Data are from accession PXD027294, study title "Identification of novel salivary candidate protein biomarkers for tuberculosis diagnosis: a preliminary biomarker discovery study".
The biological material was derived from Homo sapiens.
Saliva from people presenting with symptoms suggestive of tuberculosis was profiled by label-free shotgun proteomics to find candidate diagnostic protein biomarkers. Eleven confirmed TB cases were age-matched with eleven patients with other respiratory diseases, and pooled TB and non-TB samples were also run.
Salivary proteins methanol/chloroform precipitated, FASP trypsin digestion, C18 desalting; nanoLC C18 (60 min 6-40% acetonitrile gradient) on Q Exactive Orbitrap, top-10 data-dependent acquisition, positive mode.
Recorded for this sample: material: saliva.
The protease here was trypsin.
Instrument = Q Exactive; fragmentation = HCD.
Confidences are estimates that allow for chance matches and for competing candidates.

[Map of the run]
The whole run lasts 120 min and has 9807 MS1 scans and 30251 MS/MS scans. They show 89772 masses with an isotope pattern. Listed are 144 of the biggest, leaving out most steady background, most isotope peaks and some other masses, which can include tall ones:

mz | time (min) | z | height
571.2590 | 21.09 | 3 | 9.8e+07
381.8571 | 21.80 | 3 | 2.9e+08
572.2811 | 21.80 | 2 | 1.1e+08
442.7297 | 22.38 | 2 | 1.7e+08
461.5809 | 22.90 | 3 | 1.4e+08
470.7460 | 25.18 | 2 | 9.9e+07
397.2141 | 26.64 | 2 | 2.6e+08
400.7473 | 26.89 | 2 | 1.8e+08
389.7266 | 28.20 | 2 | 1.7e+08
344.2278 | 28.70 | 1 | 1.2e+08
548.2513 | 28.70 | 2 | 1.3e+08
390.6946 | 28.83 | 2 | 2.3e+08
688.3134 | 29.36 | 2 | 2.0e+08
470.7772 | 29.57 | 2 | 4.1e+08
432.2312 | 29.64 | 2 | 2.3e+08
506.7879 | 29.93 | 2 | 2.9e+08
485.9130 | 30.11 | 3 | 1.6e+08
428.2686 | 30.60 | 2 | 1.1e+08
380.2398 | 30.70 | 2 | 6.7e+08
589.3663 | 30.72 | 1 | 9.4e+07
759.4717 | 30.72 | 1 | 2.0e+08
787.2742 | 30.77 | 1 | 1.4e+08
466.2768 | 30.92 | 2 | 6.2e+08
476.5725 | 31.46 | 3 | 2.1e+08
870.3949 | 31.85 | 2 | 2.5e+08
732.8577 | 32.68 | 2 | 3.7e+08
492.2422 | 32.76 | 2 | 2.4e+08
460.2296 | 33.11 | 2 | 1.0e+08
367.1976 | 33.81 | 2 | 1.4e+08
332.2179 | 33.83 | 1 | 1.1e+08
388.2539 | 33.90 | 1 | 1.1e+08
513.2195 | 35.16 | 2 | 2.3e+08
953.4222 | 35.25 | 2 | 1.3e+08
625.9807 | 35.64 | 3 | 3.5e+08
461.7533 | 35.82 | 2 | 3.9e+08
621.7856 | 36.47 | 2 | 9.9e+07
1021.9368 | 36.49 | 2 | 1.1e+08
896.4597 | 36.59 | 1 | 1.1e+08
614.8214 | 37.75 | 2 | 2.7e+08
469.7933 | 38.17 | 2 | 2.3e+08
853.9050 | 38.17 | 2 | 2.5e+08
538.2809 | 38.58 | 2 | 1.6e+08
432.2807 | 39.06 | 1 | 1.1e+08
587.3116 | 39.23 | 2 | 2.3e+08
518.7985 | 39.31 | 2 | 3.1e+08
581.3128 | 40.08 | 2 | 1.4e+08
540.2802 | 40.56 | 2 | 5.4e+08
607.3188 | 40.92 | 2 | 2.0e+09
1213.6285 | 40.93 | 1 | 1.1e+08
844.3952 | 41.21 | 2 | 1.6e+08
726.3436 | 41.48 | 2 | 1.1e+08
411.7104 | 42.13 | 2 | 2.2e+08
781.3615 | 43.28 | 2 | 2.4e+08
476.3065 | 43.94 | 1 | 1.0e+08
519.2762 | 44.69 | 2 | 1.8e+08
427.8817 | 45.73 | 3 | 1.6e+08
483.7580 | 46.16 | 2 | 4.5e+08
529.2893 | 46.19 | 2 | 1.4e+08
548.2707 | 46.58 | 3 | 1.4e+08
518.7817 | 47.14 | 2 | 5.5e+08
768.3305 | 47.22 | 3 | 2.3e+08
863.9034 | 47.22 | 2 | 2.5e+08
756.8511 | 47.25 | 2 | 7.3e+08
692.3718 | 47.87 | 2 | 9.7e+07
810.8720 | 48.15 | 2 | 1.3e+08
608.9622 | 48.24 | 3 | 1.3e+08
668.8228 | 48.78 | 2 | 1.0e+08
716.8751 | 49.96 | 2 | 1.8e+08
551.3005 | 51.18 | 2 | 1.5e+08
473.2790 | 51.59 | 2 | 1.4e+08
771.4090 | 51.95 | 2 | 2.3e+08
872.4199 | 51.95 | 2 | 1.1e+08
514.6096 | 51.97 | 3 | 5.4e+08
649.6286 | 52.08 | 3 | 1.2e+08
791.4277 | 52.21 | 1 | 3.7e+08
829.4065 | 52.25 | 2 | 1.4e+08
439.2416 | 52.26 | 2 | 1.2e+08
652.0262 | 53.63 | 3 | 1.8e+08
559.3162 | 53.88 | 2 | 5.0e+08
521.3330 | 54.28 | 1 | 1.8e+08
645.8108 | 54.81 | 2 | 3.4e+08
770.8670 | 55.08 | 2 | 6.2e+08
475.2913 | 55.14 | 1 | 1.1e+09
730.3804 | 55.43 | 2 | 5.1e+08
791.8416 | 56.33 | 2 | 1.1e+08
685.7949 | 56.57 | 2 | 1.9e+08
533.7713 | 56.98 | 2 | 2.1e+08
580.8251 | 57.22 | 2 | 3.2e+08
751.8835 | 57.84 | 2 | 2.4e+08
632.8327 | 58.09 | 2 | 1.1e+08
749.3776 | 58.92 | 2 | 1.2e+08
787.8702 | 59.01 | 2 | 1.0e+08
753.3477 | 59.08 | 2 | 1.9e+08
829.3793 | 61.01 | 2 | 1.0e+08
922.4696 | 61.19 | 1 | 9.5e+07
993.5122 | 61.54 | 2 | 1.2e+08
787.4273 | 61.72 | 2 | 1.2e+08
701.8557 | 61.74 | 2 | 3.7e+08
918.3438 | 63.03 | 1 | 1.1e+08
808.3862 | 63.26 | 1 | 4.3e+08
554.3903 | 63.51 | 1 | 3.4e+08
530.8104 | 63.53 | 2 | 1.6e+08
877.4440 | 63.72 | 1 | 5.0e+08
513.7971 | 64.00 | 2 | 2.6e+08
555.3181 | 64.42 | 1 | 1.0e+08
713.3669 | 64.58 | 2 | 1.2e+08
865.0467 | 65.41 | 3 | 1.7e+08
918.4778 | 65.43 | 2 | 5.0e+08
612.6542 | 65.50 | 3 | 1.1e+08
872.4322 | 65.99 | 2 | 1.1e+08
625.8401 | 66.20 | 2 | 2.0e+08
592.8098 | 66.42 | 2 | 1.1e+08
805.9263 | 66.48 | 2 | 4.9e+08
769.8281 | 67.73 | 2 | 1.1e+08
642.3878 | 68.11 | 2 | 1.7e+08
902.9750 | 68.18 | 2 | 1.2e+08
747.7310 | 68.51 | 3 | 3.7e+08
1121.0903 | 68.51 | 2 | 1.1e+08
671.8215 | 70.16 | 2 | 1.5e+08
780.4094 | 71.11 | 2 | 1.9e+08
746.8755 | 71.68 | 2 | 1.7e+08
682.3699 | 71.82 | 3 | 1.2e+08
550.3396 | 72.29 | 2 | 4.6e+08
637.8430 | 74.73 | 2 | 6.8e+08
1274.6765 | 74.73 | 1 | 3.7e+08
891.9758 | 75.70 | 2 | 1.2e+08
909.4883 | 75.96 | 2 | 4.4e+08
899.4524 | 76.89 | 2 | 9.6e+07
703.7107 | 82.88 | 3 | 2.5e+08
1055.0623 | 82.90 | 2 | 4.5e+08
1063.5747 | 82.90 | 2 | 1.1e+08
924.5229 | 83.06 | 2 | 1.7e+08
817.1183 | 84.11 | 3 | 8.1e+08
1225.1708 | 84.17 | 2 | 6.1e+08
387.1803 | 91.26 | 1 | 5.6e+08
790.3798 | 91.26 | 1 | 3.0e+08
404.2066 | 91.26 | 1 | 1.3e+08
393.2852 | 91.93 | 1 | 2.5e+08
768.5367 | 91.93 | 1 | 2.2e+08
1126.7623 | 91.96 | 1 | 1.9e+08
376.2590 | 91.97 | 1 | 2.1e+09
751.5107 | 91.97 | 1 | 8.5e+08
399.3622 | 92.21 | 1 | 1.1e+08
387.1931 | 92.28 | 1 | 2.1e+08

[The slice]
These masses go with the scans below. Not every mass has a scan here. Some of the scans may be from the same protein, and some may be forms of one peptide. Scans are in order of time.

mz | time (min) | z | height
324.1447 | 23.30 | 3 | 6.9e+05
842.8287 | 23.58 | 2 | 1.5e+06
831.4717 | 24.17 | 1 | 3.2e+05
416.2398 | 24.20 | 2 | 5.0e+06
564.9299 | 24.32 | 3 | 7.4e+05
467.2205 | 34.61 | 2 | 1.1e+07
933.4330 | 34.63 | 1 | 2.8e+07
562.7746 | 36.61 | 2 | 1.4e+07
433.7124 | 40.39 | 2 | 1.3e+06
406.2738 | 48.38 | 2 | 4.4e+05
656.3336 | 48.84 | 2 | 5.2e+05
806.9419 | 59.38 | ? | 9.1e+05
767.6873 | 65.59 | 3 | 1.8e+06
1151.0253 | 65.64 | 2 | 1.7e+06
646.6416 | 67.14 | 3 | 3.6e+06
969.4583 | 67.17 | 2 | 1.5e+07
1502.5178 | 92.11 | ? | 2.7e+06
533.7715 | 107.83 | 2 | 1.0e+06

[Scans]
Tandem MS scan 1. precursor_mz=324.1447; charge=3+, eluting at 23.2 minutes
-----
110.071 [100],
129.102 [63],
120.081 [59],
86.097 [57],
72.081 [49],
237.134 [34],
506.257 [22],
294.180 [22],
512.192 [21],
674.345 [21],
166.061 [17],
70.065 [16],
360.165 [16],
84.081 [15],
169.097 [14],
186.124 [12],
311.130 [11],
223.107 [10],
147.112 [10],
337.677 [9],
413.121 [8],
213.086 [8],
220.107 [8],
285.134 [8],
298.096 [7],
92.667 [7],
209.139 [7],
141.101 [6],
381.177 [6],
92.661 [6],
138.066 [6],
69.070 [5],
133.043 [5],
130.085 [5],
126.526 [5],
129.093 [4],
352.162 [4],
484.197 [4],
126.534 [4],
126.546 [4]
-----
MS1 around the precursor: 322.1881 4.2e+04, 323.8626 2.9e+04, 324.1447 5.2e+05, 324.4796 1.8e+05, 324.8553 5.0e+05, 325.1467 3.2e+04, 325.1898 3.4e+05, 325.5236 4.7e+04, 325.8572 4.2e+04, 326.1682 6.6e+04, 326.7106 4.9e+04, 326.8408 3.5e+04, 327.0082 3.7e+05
Candidate: VHC(+57.02)DVHFG
Confidence in the match: likely
Also possible: -
From: Mucin-5B (MUC5B, Q9HC84), if the peptide is right
Peak labels: 72.081 (Imm-V); 110.071 (Imm-H); 120.081 (Imm-F); 133.043 (Imm-C(cam)); 209.139 (a2); 223.107 (y2); 237.134 (b2); 285.134 (internal-HF); 298.096 (internal-HC(+57.02)); 352.162 (internal-DVH); 360.165 (y3); 413.121 (internal-HC(+57.02)D); 484.197 (a4); 512.192 (b4)

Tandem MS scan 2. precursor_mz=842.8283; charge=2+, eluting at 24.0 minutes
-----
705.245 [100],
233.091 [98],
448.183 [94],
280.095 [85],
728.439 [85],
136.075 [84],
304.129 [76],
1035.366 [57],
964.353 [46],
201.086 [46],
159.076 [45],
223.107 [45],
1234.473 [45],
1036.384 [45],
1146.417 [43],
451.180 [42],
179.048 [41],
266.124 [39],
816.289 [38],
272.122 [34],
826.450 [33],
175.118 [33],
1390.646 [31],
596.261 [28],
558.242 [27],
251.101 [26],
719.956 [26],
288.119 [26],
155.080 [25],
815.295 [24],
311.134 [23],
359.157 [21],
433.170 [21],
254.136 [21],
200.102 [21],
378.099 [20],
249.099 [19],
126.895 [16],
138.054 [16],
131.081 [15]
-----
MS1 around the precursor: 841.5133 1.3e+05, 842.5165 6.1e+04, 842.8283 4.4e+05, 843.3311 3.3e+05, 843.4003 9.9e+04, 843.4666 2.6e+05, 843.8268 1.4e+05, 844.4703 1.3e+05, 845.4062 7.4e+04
Candidate: YSAEAQAMQHQC(+57.02)TC(+57.02)
Confidence in the match: near certain
Also possible: -
From: Mucin-5B (MUC5B, Q9HC84)
Peak labels: 131.081 (internal-SA-28); 136.075 (Imm-Y); 159.076 (internal-SA); 179.048 (y1); 200.102 (internal-AQ); 201.086 (internal-AE); 223.107 (a2); 233.091 (b2-18); 251.101 (b2); 266.124 (internal-QH); 272.122 (internal-AEA); 280.095 (y2); 288.119 (internal-SAE); 304.129 (b3-18); 359.157 (internal-SAEA); 433.170 (b4-18); 451.180 (b4); 705.245 (y5); 815.295 (y6-18); 1035.366 (y8); 1146.417 (y9-17); 1234.473 (y10)

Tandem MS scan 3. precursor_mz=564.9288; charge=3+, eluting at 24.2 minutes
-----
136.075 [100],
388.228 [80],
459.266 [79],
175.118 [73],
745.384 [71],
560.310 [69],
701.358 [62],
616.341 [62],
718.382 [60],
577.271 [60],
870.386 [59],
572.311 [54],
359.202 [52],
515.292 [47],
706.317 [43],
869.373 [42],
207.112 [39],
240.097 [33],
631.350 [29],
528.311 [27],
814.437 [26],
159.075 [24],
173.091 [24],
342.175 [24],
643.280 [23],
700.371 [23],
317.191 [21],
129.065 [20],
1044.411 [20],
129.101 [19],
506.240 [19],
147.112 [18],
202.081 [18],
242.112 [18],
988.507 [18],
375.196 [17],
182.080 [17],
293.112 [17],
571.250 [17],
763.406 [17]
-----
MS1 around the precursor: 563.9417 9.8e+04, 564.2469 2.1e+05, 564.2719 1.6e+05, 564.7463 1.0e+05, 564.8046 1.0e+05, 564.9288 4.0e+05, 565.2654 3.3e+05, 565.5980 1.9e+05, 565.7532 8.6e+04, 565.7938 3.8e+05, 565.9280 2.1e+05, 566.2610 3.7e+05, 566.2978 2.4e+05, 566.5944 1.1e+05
Candidate: LDNHYC(+57.02)TASATAAAAR
Confidence in the match: near certain
Also possible: -
From: Mucin-5B (MUC5B, Q9HC84)
Peak labels: 136.075 (Imm-Y); 159.075 (internal-AS); 173.091 (internal-TA); 175.118 (y1); 317.191 (y3); 388.228 (y4); 459.266 (y5); 560.310 (y6); 631.350 (y7); 643.280 (b5); 700.371 (y8-18); 701.358 (y8-17); 718.382 (y8); 1044.411 (b9-18)

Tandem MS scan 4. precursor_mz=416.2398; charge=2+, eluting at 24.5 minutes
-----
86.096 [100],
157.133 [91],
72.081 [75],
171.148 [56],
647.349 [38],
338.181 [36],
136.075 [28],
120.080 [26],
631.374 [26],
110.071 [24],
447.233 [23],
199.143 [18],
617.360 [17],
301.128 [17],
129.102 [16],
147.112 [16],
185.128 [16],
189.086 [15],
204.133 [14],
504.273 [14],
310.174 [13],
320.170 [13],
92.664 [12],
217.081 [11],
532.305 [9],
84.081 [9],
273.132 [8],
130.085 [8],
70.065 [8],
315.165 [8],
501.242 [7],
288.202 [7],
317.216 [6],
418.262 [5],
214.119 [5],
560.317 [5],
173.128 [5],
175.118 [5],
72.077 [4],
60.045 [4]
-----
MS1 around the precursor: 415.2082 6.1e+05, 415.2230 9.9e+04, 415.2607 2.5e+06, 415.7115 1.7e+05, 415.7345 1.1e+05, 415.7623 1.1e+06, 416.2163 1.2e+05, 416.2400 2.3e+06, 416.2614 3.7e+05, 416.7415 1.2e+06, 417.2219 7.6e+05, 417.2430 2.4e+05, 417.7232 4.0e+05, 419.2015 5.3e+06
Candidate: ALSIHYK
Confidence in the match: near certain
Also possible: -
From: Mucin-5B (MUC5B, Q9HC84)
Peak labels: 60.045 (Imm-S); 84.081 (Imm-K-17); 86.096 (Imm-L/I); 110.071 (Imm-H); 129.102 (y1-18); 130.085 (y1-17); 136.075 (Imm-Y); 147.112 (y1); 157.133 (a2); 185.128 (b2); 273.132 (internal-HY-28); 301.128 (internal-HY); 310.174 (y2); 320.170 (internal-SIH-18); 338.181 (internal-SIH); 447.233 (y3); 501.242 (internal-SIHY); 560.317 (y4); 647.349 (y5)

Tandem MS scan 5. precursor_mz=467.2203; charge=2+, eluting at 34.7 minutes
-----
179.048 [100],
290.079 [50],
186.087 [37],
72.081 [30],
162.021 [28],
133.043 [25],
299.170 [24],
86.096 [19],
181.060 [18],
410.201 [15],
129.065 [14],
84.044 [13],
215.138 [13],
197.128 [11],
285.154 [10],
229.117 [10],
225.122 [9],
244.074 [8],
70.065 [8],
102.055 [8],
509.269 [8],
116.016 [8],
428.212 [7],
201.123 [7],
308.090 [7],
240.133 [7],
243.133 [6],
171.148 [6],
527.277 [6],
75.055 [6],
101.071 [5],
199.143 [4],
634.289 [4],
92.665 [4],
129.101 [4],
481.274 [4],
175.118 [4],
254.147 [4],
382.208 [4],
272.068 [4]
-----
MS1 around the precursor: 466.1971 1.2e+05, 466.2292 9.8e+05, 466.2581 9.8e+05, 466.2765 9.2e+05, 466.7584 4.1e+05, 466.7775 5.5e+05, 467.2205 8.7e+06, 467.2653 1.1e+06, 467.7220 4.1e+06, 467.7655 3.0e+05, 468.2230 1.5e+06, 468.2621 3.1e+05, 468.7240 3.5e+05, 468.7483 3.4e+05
Candidate: ELGQVVEC(+57.02)
Confidence in the match: near certain
Also possible: -
From: Mucin-5B (MUC5B, Q9HC84)
Peak labels: 72.081 (Imm-V); 84.044 (Imm-E-18); 86.096 (Imm-L/I); 101.071 (Imm-Q); 102.055 (a1); 133.043 (Imm-C(cam)); 171.148 (internal-VV-28); 179.048 (y1); 186.087 (internal-GQ); 199.143 (internal-VV); 201.123 (internal-VE-28); 215.138 (a2); 225.122 (b2-18); 229.117 (internal-VE); 243.133 (b2); 285.154 (internal-GQV); 290.079 (y2-18); 299.170 (internal-LGQ); 308.090 (y2); 410.201 (b4-18); 428.212 (b4); 509.269 (b5-18); 527.277 (b5); 634.289 (y5)

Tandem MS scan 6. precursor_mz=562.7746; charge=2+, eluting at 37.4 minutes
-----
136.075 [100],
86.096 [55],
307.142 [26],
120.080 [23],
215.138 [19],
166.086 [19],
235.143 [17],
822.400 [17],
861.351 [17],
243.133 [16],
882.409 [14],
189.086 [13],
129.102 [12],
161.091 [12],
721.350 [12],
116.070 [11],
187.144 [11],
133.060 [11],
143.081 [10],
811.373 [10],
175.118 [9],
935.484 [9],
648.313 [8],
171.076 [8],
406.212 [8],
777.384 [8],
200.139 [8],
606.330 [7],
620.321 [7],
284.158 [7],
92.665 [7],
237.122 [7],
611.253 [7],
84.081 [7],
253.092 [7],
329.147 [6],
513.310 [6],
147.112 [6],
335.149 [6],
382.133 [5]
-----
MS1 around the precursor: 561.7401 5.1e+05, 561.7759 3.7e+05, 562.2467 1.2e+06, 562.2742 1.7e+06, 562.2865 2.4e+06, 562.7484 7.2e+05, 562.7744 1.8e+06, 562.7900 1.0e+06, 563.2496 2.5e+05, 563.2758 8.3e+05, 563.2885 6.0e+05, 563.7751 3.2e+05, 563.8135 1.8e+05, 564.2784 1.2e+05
Candidate: LEAYAELC(+57.02)R
Confidence in the match: very likely
Also possible: -
From: Mucin-5B (MUC5B, Q9HC84)
Peak labels: 86.096 (Imm-L/I); 136.075 (Imm-Y); 175.118 (y1); 215.138 (a2); 243.133 (b2); 335.149 (y2); 648.313 (y5); 811.373 (y6); 882.409 (y7)

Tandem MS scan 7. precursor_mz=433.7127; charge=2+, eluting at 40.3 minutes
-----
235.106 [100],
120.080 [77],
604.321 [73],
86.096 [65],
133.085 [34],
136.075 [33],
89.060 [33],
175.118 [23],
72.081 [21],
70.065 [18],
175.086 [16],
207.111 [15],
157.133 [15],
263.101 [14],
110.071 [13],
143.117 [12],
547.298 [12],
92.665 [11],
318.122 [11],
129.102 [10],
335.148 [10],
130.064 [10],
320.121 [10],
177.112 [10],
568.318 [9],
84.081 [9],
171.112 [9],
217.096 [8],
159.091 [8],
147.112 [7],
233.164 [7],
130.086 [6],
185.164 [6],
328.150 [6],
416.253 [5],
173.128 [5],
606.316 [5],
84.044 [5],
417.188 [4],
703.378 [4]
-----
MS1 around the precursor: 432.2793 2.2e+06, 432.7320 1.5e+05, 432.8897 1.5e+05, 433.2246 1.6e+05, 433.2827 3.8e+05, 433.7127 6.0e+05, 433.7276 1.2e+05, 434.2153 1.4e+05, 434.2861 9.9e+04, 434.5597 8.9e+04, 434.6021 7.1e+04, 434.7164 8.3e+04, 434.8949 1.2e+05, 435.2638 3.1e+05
Candidate: DFGLVC(+57.02)R
Confidence in the match: very likely
Also possible: -
From: Mucin-5B (MUC5B, Q9HC84)
Peak labels: 72.081 (Imm-V); 86.096 (Imm-L/I); 120.080 (Imm-F); 143.117 (internal-GL-28); 171.112 (internal-GL); 175.118 (y1); 235.106 (a2); 263.101 (b2); 318.122 (y2-17); 320.121 (b3); 335.148 (y2); 417.188 (y3-17); 547.298 (y4); 604.321 (y5)

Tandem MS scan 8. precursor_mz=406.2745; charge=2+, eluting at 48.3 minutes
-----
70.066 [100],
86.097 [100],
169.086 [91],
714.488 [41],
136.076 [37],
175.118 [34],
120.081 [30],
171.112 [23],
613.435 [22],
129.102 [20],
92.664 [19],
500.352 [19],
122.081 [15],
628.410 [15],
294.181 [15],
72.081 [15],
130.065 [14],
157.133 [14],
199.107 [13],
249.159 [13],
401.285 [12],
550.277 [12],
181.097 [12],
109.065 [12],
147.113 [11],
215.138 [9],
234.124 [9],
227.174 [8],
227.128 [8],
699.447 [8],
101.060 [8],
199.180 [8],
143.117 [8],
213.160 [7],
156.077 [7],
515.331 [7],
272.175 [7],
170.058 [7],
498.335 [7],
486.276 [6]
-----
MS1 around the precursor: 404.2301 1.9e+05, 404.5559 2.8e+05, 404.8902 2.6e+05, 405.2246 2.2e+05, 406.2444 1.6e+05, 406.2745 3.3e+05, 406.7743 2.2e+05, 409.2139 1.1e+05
Candidate: PTLVILR
Confidence in the match: near certain
Also possible: -
From: Actin-related protein 2/3 complex subunit 1A (ARPC1A, Q92747) (or a close relative)
Peak labels: 70.066 (Imm-P); 72.081 (Imm-V); 86.097 (Imm-L/I); 171.112 (a2); 175.118 (y1); 181.097 (b2-18); 199.107 (b2); 199.180 (internal-IL-28); 213.160 (internal-LV); 215.138 (internal-TL); 227.174 (internal-IL); 294.181 (b3-18); 401.285 (y3); 500.352 (y4); 613.435 (y5); 714.488 (y6)

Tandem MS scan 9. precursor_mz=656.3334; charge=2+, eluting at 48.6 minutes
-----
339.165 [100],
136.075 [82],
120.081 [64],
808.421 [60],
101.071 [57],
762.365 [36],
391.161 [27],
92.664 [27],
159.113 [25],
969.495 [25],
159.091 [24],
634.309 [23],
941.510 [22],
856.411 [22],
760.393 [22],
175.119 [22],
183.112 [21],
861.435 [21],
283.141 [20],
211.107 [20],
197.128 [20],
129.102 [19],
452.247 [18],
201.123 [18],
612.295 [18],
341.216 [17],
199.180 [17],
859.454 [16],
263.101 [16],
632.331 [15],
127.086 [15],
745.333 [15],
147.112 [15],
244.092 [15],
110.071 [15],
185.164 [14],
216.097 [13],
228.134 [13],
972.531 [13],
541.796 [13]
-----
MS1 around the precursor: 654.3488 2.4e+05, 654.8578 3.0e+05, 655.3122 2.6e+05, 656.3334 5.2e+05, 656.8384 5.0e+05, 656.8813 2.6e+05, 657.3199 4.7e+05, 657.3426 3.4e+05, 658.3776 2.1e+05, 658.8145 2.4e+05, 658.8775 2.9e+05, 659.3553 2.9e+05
Candidate: FDQIPVSSGFSK
Confidence in the match: likely
Also possible: -
From: Mucin-5B (MUC5B, Q9HC84), if the peptide is right
Peak labels: 101.071 (Imm-Q); 120.081 (Imm-F); 129.102 (y1-18); 147.112 (y1); 263.101 (b2); 391.161 (b3); 452.247 (y9-18^2+); 612.295 (y6); 808.421 (y8); 856.411 (b8-18)

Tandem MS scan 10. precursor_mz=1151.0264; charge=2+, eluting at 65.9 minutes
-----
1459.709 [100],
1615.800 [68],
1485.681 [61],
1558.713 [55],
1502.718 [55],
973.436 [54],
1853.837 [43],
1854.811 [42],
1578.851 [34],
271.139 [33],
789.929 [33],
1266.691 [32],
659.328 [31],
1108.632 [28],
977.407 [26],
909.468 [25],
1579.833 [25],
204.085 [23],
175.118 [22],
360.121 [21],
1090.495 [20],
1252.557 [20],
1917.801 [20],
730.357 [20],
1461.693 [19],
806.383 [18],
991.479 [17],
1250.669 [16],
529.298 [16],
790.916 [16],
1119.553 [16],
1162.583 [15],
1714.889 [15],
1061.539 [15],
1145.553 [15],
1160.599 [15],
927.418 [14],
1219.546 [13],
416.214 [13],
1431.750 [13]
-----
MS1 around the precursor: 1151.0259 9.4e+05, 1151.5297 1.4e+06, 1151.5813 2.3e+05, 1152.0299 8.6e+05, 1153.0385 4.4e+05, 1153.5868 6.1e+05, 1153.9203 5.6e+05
Candidate: AAQLPDM(+15.99)PLEELGQQVDC(+57.02)DR
Confidence in the match: very likely
Also possible: -
From: Mucin-5B (MUC5B, Q9HC84)
Peak labels: 175.118 (y1); 271.139 (b3); 977.407 (y8); 1090.495 (y9); 1219.546 (y10); 1558.713 (y13); 1853.837 (y16-64); 1917.801 (y16)

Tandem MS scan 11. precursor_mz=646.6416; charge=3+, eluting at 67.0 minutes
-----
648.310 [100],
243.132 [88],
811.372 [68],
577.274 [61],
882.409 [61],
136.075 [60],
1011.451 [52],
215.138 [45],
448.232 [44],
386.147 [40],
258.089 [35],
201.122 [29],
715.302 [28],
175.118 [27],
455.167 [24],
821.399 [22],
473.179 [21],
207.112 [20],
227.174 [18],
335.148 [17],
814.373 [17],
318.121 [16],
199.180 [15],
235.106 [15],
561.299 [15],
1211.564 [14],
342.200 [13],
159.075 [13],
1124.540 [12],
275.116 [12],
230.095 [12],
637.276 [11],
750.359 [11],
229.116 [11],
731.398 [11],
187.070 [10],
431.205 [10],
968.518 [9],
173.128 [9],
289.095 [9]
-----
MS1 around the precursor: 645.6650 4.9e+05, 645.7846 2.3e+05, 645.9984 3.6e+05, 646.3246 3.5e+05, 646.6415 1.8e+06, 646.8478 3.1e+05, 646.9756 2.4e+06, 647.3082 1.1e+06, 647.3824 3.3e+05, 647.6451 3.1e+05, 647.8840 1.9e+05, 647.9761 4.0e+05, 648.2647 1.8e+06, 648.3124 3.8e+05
Compared with scan 6, the neutral mass is about 813.37 Da heavier. Shared peaks include that scan's b2, y1, y2, y5, y6 and y7.
Candidate: LEVPC(+57.02)QSLEAYAELC(+57.02)R
Confidence in the match: near certain
Also possible: -
From: Mucin-5B (MUC5B, Q9HC84)
Peak labels: 136.075 (Imm-Y); 173.128 (internal-SL-28); 175.118 (y1); 201.122 (internal-SL); 207.112 (internal-AY-28); 215.138 (a2); 229.116 (internal-EV); 230.095 (internal-PC(+57.02)-28); 235.106 (internal-AY); 243.132 (b2); 258.089 (internal-PC(+57.02)); 289.095 (internal-C(+57.02)Q); 318.121 (y2-17); 335.148 (y2); 342.200 (b3); 386.147 (internal-PC(+57.02)Q); 431.205 (y3-17); 448.232 (y3); 473.179 (internal-PC(+57.02)QS); 577.274 (y4); 648.310 (y5); 715.302 (internal-PC(+57.02)QSLE); 811.372 (y6); 814.373 (b7); 882.409 (y7); 1011.451 (y8); 1124.540 (y9); 1211.564 (y10)

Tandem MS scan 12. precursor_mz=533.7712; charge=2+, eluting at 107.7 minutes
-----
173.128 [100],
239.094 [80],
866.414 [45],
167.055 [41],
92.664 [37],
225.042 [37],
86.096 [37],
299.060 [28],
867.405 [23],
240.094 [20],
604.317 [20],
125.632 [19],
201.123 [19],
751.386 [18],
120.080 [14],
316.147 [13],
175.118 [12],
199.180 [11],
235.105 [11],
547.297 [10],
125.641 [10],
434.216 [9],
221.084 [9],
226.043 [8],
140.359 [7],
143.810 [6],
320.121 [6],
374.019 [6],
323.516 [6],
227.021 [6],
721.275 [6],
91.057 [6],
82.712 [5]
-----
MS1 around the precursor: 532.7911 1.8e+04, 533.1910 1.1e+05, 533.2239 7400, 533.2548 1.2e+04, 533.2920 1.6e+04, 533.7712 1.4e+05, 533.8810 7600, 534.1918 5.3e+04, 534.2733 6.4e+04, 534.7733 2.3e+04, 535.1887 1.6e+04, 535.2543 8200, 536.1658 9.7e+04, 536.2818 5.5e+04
Against scan 7, this peptide measures about 200.12 Da heavier. Recurring here: scan 7's y1, y4 and y5.
Candidate: SLDFGLVC(+57.02)R
Confidence in the match: near certain
Also possible: -
From: Mucin-5B (MUC5B, Q9HC84)
Peak labels: 86.096 (Imm-L/I); 120.080 (Imm-F); 173.128 (a2); 175.118 (y1); 201.123 (b2); 316.147 (b3); 320.121 (internal-DFG); 434.216 (y3); 547.297 (y4); 604.317 (y5); 751.386 (y6); 866.414 (y7)

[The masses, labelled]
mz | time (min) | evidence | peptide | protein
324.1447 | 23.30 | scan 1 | VHC(+57.02)DVHFG (uncertain) | MUC5B, if the peptide is right
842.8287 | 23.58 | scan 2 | YSAEAQAMQHQC(+57.02)TC(+57.02) | MUC5B
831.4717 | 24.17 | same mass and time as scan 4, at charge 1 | ALSIHYK | MUC5B
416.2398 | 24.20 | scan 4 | ALSIHYK | MUC5B
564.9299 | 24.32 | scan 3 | LDNHYC(+57.02)TASATAAAAR | MUC5B
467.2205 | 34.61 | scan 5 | ELGQVVEC(+57.02) | MUC5B
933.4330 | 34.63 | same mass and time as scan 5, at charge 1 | ELGQVVEC(+57.02) | MUC5B
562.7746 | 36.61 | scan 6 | LEAYAELC(+57.02)R | MUC5B
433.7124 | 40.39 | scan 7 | DFGLVC(+57.02)R | MUC5B
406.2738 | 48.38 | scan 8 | PTLVILR | ARPC1A (or a close relative)
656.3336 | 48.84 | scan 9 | FDQIPVSSGFSK (uncertain) | MUC5B, if the peptide is right
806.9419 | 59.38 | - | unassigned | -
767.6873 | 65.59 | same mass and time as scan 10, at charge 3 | AAQLPDM(+15.99)PLEELGQQVDC(+57.02)DR | MUC5B
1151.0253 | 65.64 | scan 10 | AAQLPDM(+15.99)PLEELGQQVDC(+57.02)DR | MUC5B
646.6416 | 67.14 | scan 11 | LEVPC(+57.02)QSLEAYAELC(+57.02)R | MUC5B
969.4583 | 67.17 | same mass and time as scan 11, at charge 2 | LEVPC(+57.02)QSLEAYAELC(+57.02)R | MUC5B
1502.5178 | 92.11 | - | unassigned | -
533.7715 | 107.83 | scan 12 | SLDFGLVC(+57.02)R | MUC5B

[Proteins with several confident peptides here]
- Scans 2, 3, 4, 5, 6, 7, 10, 11 and 12: 9 peptides of Mucin-5B (MUC5B, Q9HC84). These scans cover residues 1382-1401, 2372-2388, 5116-5131, 5135-5141, 5324-5339 and 5691-5704 of its 5762 residues. Scans 1 and 9 may belong here too.